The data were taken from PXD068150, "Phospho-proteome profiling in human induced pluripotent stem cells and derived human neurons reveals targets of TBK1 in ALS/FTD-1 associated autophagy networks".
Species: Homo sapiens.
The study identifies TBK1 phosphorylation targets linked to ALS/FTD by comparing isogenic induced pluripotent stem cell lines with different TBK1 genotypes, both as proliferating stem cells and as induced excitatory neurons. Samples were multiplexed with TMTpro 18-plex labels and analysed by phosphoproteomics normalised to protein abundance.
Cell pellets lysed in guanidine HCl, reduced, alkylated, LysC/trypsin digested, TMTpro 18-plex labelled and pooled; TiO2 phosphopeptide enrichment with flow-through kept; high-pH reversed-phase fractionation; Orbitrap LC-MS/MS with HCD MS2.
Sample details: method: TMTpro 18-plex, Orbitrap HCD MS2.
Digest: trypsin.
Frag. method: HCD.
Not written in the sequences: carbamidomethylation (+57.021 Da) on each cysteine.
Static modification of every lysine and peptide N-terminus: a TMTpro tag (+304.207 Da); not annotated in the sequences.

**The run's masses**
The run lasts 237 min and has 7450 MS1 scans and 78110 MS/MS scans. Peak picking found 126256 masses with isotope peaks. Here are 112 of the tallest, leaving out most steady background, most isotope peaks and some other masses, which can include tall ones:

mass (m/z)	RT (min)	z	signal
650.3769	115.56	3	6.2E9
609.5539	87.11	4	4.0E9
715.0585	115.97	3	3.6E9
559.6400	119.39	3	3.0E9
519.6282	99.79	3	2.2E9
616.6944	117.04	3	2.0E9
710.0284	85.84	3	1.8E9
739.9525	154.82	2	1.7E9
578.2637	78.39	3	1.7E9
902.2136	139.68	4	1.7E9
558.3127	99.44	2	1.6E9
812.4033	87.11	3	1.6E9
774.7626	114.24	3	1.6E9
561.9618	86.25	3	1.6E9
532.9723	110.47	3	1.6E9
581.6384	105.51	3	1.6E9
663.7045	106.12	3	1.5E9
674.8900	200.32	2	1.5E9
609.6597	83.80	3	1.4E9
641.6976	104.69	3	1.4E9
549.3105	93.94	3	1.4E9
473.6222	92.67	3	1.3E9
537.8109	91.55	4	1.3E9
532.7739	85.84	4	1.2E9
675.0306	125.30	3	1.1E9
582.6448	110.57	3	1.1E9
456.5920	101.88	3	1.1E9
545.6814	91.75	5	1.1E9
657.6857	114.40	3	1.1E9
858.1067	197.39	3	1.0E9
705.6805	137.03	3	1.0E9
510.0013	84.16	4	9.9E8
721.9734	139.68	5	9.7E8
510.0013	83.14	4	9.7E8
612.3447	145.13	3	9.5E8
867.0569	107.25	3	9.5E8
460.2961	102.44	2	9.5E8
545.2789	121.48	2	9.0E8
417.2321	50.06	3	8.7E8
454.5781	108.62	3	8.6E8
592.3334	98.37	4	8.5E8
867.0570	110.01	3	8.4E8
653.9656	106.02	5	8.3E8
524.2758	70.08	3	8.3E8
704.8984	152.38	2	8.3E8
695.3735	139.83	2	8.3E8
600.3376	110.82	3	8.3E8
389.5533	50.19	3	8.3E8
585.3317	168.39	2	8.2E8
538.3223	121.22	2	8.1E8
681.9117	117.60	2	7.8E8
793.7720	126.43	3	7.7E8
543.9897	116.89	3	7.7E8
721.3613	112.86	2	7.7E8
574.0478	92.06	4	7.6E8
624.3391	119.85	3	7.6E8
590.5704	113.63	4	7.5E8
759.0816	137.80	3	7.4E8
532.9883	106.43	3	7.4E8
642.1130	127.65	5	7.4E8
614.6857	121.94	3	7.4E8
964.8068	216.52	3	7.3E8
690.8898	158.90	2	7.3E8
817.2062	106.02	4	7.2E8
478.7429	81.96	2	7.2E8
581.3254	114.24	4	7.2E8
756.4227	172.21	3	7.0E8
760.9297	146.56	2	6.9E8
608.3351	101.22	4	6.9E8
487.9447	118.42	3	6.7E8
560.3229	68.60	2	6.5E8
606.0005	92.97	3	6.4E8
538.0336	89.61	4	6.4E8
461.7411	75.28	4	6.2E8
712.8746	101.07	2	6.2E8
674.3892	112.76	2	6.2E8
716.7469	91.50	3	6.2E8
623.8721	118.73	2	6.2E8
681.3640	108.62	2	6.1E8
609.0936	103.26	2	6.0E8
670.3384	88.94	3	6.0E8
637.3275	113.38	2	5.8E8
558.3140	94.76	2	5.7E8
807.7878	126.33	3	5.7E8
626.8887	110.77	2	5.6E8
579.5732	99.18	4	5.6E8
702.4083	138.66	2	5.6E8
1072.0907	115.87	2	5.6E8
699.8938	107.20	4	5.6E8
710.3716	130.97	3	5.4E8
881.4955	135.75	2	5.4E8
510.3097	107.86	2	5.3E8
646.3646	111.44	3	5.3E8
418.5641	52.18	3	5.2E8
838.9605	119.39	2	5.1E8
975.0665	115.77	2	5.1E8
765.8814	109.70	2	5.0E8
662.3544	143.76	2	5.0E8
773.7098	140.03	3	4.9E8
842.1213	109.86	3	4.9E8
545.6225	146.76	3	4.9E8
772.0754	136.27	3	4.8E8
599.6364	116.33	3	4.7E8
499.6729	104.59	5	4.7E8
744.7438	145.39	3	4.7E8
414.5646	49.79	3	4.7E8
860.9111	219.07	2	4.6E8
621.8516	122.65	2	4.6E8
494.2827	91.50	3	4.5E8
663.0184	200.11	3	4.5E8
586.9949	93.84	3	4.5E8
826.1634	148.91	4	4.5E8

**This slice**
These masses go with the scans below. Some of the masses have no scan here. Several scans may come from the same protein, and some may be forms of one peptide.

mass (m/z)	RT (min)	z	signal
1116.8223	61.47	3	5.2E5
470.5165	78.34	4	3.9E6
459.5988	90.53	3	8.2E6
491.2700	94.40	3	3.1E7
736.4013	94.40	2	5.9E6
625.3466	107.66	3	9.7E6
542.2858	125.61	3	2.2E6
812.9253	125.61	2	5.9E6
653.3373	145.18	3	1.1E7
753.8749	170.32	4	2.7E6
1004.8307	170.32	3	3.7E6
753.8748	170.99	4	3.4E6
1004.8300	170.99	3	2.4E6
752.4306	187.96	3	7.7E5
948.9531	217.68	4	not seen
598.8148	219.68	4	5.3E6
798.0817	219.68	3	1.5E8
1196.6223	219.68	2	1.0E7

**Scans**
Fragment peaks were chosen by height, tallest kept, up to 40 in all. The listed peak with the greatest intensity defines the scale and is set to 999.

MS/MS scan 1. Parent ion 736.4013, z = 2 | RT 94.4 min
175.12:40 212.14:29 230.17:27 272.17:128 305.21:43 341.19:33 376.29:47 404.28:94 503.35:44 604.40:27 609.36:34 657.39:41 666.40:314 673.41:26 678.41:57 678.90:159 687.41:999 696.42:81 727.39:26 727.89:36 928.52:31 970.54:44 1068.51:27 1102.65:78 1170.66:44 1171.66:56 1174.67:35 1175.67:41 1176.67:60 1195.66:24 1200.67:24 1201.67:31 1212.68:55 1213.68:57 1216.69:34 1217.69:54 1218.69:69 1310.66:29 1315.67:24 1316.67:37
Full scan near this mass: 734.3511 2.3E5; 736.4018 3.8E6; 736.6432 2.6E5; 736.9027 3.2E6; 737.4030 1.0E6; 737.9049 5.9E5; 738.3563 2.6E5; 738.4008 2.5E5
Potential peptides: {"VVTVSSRS(+79.97)PR": "95%"}
From: Protein cramped-like (CRAMP1, Q96RY5)
Fragment matches: y(1) +R (175.12) | y(2) +P (272.17) | y(9) (1068.51) | b(1) +V (404.28) | b(2) +V (503.35) | b(3) +T (604.40) | y(3)-H3PO4 (341.19) | y(9)-H3PO4 (970.54) | b(8)-H3PO4 (1102.65) | a(1) (376.29) | parent-H3PO4^2 (687.41) | parent-H2O^2 (727.39) | parent-NH3^2 (727.89) | tag ion (305.21)

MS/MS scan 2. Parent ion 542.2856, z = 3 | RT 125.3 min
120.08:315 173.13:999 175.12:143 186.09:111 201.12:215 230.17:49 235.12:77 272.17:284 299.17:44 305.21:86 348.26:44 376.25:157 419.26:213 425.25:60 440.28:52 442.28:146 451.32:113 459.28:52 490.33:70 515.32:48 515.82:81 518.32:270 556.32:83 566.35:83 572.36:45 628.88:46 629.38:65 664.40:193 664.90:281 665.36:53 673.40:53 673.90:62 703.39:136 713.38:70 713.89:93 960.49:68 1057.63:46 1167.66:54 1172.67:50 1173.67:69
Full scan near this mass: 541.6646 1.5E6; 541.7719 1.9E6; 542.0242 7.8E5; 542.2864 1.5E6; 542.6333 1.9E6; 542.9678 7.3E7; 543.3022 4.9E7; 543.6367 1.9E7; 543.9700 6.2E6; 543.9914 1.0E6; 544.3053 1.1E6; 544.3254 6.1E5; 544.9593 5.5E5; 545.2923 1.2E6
Potential peptides: {"NVM(+15.99)EQFNPGLR": "99%"}
From: BAR/IMD domain-containing adapter protein 2-like 1 (BAIAP2L1, Q9UHR4)
Fragment matches: y(1) +R (175.12) | y(4) +PGL (442.28) | y(5) +N (556.32) | y(6) +F (703.39) | y(8) +EQ (960.49) | b(1) +N (419.26) | b(2) +V (518.32) | b(3) +M(+15.99) (665.36) | y(4)-NH3 (425.25) | a(2) (490.33) | imm F (120.08) | tag ion (305.21)

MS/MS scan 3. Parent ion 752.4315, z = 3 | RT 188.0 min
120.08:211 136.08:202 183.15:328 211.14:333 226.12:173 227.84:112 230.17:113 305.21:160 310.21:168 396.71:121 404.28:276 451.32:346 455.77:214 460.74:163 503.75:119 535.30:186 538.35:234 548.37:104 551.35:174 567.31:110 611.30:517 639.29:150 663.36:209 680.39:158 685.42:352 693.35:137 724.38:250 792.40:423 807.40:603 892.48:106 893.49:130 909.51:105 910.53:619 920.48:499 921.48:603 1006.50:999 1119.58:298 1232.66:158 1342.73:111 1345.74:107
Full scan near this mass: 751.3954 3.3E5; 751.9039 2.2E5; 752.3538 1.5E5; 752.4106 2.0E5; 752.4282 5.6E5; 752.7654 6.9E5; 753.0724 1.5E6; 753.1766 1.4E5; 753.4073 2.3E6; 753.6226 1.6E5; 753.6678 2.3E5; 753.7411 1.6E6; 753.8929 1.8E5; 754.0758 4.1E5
Potential peptides: {"TEQEVDIILPQFSK": "99%"}
From: Rhophilin-2 (RHPN2, Q8IUC4)
Fragment matches: y(1) +K (451.32) | y(2) +S (538.35) | y(3) +F (685.42) | y(5) +PQ (910.53) | y(5)^2 (455.77) | b(2) +TE (535.30) | b(3) +Q (663.36) | b(4) +E (792.40) | b(6) +VD (1006.50) | b(7) +I (1119.58) | b(8) +I (1232.66) | b(9) +L (1345.74) | internal LP-CO (183.15) | internal LP (211.14) | internal PQ (226.12) | imm F (120.08) | tag ion (305.21)

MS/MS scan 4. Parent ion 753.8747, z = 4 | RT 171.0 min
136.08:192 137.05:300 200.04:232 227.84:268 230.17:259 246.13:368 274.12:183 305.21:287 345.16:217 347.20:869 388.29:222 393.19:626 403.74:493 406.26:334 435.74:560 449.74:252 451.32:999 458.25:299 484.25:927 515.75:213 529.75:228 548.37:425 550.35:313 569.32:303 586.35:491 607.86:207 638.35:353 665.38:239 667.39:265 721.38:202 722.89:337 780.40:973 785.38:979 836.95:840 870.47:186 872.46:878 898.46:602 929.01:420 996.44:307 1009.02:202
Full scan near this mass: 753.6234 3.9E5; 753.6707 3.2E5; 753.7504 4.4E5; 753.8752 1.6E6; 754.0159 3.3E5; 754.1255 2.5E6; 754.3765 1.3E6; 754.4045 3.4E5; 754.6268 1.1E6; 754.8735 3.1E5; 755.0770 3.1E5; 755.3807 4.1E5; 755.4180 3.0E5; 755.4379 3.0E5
Potential peptides: {"TYS(+79.97)M(+15.99)ICLAIDDDDKTDK": "99%"}
From: Rhophilin-2 (RHPN2, Q8IUC4)
Fragment matches: y(1) +K (451.32) | y(3) +TD (667.39) | y(4)^2 +K (550.35) | y(5)^2 +D (607.86) | y(6)^2 +D (665.38) | y(7)^2 +D (722.89) | y(8)^2 +D (780.40) | y(9)^2 +I (836.95) | y(10)^2 +A (872.46) | y(11)^2 +L (929.01) | y(12)^2 +C (1009.02) | b(1) +T (406.26) | b(2) +Y (569.32) | b(5) +S(+79.97)M(+15.99)I (996.44) | b(3)-H3PO4 (638.35) | b(4)-H3PO4 (785.38) | b(5)-H3PO4 (898.46) | internal IC-CO (246.13) | internal IC (274.12) | internal CLA (345.16) | imm Y (136.08) | tag ion (305.21)

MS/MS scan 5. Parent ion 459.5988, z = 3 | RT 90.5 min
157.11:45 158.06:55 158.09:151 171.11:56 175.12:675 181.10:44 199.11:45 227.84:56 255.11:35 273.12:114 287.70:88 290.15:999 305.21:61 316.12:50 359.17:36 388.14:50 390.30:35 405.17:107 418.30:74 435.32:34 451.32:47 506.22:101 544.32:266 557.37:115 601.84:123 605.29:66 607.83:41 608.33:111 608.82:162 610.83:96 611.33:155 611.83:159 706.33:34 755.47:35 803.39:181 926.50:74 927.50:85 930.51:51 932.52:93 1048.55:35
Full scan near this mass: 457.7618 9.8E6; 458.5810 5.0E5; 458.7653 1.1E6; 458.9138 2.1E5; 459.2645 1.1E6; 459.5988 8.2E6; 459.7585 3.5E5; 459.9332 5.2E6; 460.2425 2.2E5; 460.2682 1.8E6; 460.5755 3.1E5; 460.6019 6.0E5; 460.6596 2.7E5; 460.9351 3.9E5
Potential peptides: {"LRPTVTN(+0.98)DR": "99%"}
From: BAR/IMD domain-containing adapter protein 2-like 1 (BAIAP2L1, Q9UHR4)
Fragment matches: y(1) +R (175.12) | y(2) +D (290.15) | y(3) +N(+0.98) (405.17) | y(4) +T (506.22) | y(5) +V (605.29) | y(6) +T (706.33) | y(7) +P (803.39) | b(1) +L (418.30) | b(2)^2 +R (287.70) | b(7)^2 (544.32) | b(8)^2 +D (601.84) | y(1)-H2O (157.11) | y(1)-NH3 (158.09) | y(2)-NH3 (273.12) | y(3)-NH3 (388.14) | b(2)-NH3 (557.37) | b(4)-NH3 (755.47) | a(1) (390.30) | internal PT-CO (171.11) | internal PT-H2O (181.10) | internal PT (199.11) | tag ion (305.21)

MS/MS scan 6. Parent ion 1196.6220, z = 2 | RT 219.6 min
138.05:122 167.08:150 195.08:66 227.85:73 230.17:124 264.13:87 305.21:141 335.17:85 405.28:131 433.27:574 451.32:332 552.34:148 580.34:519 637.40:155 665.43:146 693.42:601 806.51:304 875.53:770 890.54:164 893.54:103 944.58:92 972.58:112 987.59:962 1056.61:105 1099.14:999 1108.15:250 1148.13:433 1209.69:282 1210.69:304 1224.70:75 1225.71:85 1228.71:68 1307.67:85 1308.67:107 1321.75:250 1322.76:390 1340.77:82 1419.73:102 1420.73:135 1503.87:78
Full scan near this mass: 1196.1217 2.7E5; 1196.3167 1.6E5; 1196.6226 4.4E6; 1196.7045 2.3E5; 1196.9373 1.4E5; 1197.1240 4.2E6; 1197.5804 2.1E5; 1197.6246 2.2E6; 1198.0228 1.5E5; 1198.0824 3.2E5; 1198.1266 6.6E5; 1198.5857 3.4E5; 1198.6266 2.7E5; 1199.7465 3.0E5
Potential peptides: {"QFLIS(+79.97)PPAS(+79.97)PPVGWK": "99%"}
From: Calcipressin-1 (RCAN1, P53805) (or a close relative)
Fragment matches: y(1) +K (451.32) | y(2) +W (637.40) | y(5) +PVG (890.54) | y(6) +P (987.59) | y(10) (1419.73) | b(1) +Q (433.27) | b(2) +F (580.34) | b(3) +L (693.42) | b(4) +I (806.51) | y(7)-H3PO4 (1056.61) | y(9)-H3PO4 (1224.70) | y(10)-H3PO4 (1321.75) | b(5)-H3PO4 (875.53) | b(6)-H3PO4 (972.58) | b(9)-H3PO4 (1307.67) | a(1) (405.28) | a(2) (552.34) | a(3) (665.43) | tag ion (305.21) | y(9)-H3PO4 iso1 (1225.71) | b(9)-H3PO4 iso1 (1308.67) | y(10)-H3PO4 iso1 (1322.76) | y(10) iso1 (1420.73)

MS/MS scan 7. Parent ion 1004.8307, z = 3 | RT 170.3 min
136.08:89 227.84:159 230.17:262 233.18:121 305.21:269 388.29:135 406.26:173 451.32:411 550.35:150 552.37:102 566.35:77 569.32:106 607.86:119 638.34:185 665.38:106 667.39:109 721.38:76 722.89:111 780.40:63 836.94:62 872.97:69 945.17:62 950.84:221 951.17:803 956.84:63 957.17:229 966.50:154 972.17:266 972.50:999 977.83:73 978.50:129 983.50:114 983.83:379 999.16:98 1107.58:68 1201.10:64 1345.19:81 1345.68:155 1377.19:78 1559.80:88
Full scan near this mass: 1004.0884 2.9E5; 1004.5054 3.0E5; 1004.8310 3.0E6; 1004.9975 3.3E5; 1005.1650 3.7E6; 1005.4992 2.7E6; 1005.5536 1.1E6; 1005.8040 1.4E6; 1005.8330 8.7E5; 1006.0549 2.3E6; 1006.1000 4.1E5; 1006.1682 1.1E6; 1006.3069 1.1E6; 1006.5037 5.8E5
The same neutral mass as scan 4, at another charge. Shared peaks include scan 4's y(1), y(3), y(4)^2, y(5)^2, y(6)^2, y(7)^2, y(8)^2 and y(9)^2.
Potential peptides: {"TYS(+79.97)M(+15.99)ICLAIDDDDKTDK": "99%"}
From: Rhophilin-2 (RHPN2, Q8IUC4)
Fragment matches: y(1) +K (451.32) | y(2) +D (566.35) | y(3) +T (667.39) | y(4)^2 +K (550.35) | y(5)^2 +D (607.86) | y(6)^2 +D (665.38) | y(7)^2 +D (722.89) | y(8) +D (1559.80) | y(8)^2 (780.40) | y(9)^2 +I (836.94) | b(1) +T (406.26) | b(2) +Y (569.32) | b(3)-H3PO4 (638.34) | parent-H3PO4^3 (972.17) | parent-CH4SO^3 (983.50) | parent-NH3^3 (999.16) | imm Y (136.08) | tag ion (305.21) | parent-CH4SO^3 iso1 (983.83)

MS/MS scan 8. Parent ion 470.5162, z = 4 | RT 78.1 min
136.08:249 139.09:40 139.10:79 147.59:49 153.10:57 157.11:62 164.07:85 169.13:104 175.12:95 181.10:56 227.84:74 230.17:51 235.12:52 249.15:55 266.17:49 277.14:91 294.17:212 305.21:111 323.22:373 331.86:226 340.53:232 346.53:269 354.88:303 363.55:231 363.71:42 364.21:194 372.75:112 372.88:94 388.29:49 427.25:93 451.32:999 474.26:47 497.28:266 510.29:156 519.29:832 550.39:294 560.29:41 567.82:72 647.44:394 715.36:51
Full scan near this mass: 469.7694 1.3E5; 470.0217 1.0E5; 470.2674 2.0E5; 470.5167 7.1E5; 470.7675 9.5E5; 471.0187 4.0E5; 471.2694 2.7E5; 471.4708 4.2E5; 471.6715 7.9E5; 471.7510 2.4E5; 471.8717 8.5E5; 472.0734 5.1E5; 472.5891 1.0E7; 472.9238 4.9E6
Potential peptides: {"RHPTGTT(+79.97)PPVK": "80%", "RHPTGT(+79.97)TPPVK": "15%"}
These differ only in where the modification sits.
From: Paired amphipathic helix protein Sin3a (SIN3A, Q96ST3)
Fragment matches for the leading candidate: y(1) +K (451.32) | y(2) +V (550.39) | y(3) +P (647.44) | y(4)^2 +P (372.75) | b(5)^2 (427.25) | b(7)-H3PO4^2 (519.29) | b(8)-H3PO4^2 (567.82) | internal HP (235.12) | tag ion (305.21)

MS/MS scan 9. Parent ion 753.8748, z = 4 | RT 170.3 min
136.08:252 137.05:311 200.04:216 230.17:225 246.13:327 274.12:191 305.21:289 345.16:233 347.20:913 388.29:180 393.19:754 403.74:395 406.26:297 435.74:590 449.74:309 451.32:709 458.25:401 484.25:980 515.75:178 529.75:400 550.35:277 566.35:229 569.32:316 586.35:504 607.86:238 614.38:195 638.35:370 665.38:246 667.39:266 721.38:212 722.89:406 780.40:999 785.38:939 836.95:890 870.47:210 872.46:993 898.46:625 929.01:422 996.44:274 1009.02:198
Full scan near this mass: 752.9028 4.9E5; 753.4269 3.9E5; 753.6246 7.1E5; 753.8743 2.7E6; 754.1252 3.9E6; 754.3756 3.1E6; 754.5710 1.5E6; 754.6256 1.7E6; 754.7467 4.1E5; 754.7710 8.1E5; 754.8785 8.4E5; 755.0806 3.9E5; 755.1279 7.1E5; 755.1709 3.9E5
The same neutral mass as scan 7, in a different charge state and at about the same time. Recurring here: that scan's y(2), y(3), y(4)^2, y(5)^2, y(6)^2, y(7)^2, y(8)^2 and y(9)^2.
Potential peptides: {"TYS(+79.97)M(+15.99)ICLAIDDDDKTDK": "99%"}
From: Rhophilin-2 (RHPN2, Q8IUC4)
Fragment matches: y(1) +K (451.32) | y(2) +D (566.35) | y(3) +T (667.39) | y(4)^2 +K (550.35) | y(5)^2 +D (607.86) | y(6)^2 +D (665.38) | y(7)^2 +D (722.89) | y(8)^2 +D (780.40) | y(9)^2 +I (836.95) | y(10)^2 +A (872.46) | y(11)^2 +L (929.01) | y(12)^2 +C (1009.02) | b(1) +T (406.26) | b(2) +Y (569.32) | b(5) +S(+79.97)M(+15.99)I (996.44) | b(3)-H3PO4 (638.35) | b(4)-H3PO4 (785.38) | b(5)-H3PO4 (898.46) | internal IC-CO (246.13) | internal IC (274.12) | internal CLA (345.16) | imm Y (136.08) | tag ion (305.21)

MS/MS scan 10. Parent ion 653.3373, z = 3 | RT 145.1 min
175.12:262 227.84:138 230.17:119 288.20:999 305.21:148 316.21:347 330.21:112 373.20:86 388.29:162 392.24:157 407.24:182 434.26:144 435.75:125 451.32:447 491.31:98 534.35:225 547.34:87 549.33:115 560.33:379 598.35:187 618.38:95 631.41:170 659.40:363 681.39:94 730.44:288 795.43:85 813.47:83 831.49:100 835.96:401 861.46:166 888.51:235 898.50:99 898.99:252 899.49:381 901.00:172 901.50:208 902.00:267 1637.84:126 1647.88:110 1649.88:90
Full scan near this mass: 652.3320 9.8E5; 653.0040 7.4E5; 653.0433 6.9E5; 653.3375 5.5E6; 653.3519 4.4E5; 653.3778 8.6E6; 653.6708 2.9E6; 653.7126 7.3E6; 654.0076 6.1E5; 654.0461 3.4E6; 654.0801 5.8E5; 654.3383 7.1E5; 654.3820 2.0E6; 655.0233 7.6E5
Potential peptides: {"SVS(+79.97)VATGLNM(+15.99)M(+15.99)K": "99%"}
From: BAR/IMD domain-containing adapter protein 2-like 1 (BAIAP2L1, Q9UHR4)
Fragment matches: y(1) +K (451.32) | y(2) +M(+15.99) (598.35) | y(3)^2 +M(+15.99) (373.20) | b(1) +S (392.24) | b(2) +V (491.31) | y(2)-CH4SO (534.35) | y(3)-CH4SO (681.39) | y(4)-CH4SO (795.43) | b(3)-H3PO4 (560.33) | b(4)-H3PO4 (659.40) | b(5)-H3PO4 (730.44) | b(6)-H3PO4 (831.49) | b(7)-H3PO4 (888.51) | tag ion (305.21)

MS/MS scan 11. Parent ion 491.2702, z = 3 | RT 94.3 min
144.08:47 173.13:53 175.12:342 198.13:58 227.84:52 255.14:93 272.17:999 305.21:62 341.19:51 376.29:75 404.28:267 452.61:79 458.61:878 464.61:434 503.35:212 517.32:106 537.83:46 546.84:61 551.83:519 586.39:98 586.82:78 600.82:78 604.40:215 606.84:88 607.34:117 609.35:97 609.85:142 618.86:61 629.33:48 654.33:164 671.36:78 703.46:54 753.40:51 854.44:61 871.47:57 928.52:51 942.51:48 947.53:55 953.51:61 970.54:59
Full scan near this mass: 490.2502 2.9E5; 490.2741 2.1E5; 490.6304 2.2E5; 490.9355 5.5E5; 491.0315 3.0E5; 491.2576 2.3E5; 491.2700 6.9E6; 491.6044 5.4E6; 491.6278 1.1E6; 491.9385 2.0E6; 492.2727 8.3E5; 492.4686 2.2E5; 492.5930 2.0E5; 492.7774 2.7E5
Same neutral mass as scan 1, at another charge and at about the same time. The peaks in common include that scan's b(1), b(2), b(3), y(1) and y(2).
Potential peptides: {"VVTVSSRS(+79.97)PR": "99%"}
From: Protein cramped-like (CRAMP1, Q96RY5)
Fragment matches: y(1) +R (175.12) | y(2) +P (272.17) | b(1) +V (404.28) | b(2) +V (503.35) | b(3) +T (604.40) | b(4) +V (703.46) | b(7)^2 +SSR (517.32) | b(8)^2 +S(+79.97) (600.82) | y(2)-NH3 (255.14) | y(3)-H3PO4 (341.19) | y(6)-H3PO4 (671.36) | y(8)-H3PO4 (871.47) | y(9)-H3PO4 (970.54) | b(3)-H2O (586.39) | b(8)-H3PO4^2 (551.83) | a(1) (376.29) | parent-H3PO4^3 (458.61) | tag ion (305.21)

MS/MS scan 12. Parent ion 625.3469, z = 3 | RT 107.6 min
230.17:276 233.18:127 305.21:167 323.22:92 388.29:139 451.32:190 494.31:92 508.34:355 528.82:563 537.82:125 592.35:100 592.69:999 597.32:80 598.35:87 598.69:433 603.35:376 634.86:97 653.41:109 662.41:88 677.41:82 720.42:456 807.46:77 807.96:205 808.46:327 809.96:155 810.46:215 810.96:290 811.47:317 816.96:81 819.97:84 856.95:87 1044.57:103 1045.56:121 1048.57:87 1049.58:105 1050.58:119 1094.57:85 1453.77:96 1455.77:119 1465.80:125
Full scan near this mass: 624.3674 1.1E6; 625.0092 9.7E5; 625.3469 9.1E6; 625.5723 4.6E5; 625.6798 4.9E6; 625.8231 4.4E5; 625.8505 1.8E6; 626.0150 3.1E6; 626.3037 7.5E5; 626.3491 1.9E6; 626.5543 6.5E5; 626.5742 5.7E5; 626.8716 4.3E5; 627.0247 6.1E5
Potential peptides: {"KSM(+15.99)DS(+79.97)IGK": "25%", "KS(+79.97)M(+15.99)DSIGK": "5%"}
These differ only in where the modification sits.
From: Angiopoietin-2 (ANGPT2, O15123), if the peptide is right
Fragment matches for the leading candidate: y(1) +K (451.32) | y(2) +G (508.34) | b(6)-H3PO4^2 (634.86) | parent-H3PO4^3 (592.69) | tag ion (305.21)

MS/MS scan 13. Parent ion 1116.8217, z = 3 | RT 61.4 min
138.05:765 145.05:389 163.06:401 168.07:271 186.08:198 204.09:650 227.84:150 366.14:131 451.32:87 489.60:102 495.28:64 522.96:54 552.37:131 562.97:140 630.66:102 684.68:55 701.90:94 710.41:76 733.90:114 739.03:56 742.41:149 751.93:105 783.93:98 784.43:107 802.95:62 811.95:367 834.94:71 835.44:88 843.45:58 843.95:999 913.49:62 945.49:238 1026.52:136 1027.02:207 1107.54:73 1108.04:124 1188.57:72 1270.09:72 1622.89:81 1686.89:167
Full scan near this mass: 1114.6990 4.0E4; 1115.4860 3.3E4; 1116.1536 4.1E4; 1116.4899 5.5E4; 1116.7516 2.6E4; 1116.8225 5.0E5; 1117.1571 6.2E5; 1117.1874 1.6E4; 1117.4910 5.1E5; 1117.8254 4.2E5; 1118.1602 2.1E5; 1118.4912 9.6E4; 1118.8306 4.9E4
Potential peptides: {"AASM(+15.99)N(+1864.63)HTK": "90%"}
From: Protein sel-1 homolog 1 (SEL1L, Q9UBV2)
Fragment matches: y(1) +K (451.32) | y(2) +T (552.37) | oxonium HexNAc fragment (138.05) | oxonium HexNAc-2H2O (168.07) | oxonium HexNAc-H2O (186.08) | oxonium HexNAc (204.09) | oxonium HexHexNAc (366.14) | Y0^3 (495.28) | Y1^3 (562.97) | Y2^3 (630.66) | Y3^3 (684.68) | Y0^2 (742.41) | Y1^2 (843.95) | Y2^2 (945.49) | Y3^2 (1026.52) | Y4^2 (1107.54) | Y5^2 (1188.57) | Y1 (1686.89) | Y3^2 iso1 (1027.02) | Y4^2 iso1 (1108.04)

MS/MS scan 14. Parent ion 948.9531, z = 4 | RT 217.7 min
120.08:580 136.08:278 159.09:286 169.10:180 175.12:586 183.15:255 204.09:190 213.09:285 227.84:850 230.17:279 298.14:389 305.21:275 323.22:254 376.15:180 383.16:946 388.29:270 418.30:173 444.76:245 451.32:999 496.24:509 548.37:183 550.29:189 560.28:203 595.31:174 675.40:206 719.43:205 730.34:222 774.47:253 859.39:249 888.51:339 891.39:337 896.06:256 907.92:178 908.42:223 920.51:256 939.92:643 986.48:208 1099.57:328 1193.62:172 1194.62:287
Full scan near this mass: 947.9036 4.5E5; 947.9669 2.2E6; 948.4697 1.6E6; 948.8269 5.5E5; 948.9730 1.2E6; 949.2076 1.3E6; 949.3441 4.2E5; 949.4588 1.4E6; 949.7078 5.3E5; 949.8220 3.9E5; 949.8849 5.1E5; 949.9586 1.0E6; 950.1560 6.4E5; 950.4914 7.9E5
Potential peptides: {"SIS(+79.97)TVNLSENSSVVIPPPDYLECLSM(+15.99)GAAADR": "50%", "S(+79.97)ISTVNLSENSSVVIPPPDYLECLSM(+15.99)GAAADR": "20%", "SIST(+79.97)VNLSENSSVVIPPPDYLECLSM(+15.99)GAAADR": "15%"}
These differ only in where the modification sits.
From: BAR/IMD domain-containing adapter protein 2-like 1 (BAIAP2L1, Q9UHR4)
Fragment matches for the leading candidate: y(1) +R (175.12) | y(6) (560.28) | y(16)^2 (891.39) | y(17)^2 +P (939.92) | b(6) (986.48) | b(7) +L (1099.57) | y(8)-CH4SO (730.34) | y(16)-CH4SO^2 (859.39) | y(17)-CH4SO^2 (907.92) | b(4)-H3PO4 (675.40) | b(5)-H3PO4 (774.47) | b(6)-H3PO4 (888.51) | internal PDY (376.15) | imm Y (136.08) | tag ion (305.21) | y(17)-CH4SO^2 iso1 (908.42)

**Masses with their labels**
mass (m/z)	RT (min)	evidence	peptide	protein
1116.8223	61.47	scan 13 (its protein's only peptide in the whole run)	AASM(+15.99)N(+1864.63)HTK	SEL1L (rests on one peptide)
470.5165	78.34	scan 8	RHPTGTT(+79.97)PPVK (site uncertain)	SIN3A
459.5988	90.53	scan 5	LRPTVTN(+0.98)DR	BAIAP2L1
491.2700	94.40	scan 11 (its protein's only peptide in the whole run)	VVTVSSRS(+79.97)PR	CRAMP1 (rests on one peptide)
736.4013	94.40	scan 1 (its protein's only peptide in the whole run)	VVTVSSRS(+79.97)PR	CRAMP1 (rests on one peptide)
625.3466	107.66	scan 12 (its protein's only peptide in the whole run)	KSM(+15.99)DS(+79.97)IGK (only a guess)	ANGPT2, if the peptide is right (rests on one peptide)
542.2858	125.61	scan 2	NVM(+15.99)EQFNPGLR	BAIAP2L1
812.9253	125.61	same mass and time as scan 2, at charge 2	NVM(+15.99)EQFNPGLR	BAIAP2L1
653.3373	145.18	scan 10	SVS(+79.97)VATGLNM(+15.99)M(+15.99)K	BAIAP2L1
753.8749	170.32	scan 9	TYS(+79.97)M(+15.99)ICLAIDDDDKTDK	RHPN2
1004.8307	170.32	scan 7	TYS(+79.97)M(+15.99)ICLAIDDDDKTDK	RHPN2
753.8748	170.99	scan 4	TYS(+79.97)M(+15.99)ICLAIDDDDKTDK	RHPN2
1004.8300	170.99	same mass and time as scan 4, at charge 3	TYS(+79.97)M(+15.99)ICLAIDDDDKTDK	RHPN2
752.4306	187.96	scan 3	TEQEVDIILPQFSK	RHPN2
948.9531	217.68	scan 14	SIS(+79.97)TVNLSENSSVVIPPPDYLECLSM(+15.99)GAAADR (site uncertain)	BAIAP2L1
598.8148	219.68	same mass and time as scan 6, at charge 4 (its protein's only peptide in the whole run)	QFLIS(+79.97)PPAS(+79.97)PPVGWK	RCAN1 (or a close relative) (rests on one peptide)
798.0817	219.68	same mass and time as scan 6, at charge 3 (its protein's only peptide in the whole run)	QFLIS(+79.97)PPAS(+79.97)PPVGWK	RCAN1 (or a close relative) (rests on one peptide)
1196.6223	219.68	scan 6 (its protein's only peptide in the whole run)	QFLIS(+79.97)PPAS(+79.97)PPVGWK	RCAN1 (or a close relative) (rests on one peptide)

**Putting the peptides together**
- Scans 2, 5, 10 and 14: 4 peptides of BAR/IMD domain-containing adapter protein 2-like 1 (BAIAP2L1, Q9UHR4). These scans cover residues 18-28, 329-340, 420-451 and 497-505 of its 511 residues.
- Scans 3, 4, 7 and 9: 2 peptides of Rhophilin-2 (RHPN2, Q8IUC4). These scans cover residues 476-489 and 614-630 of its 686 residues.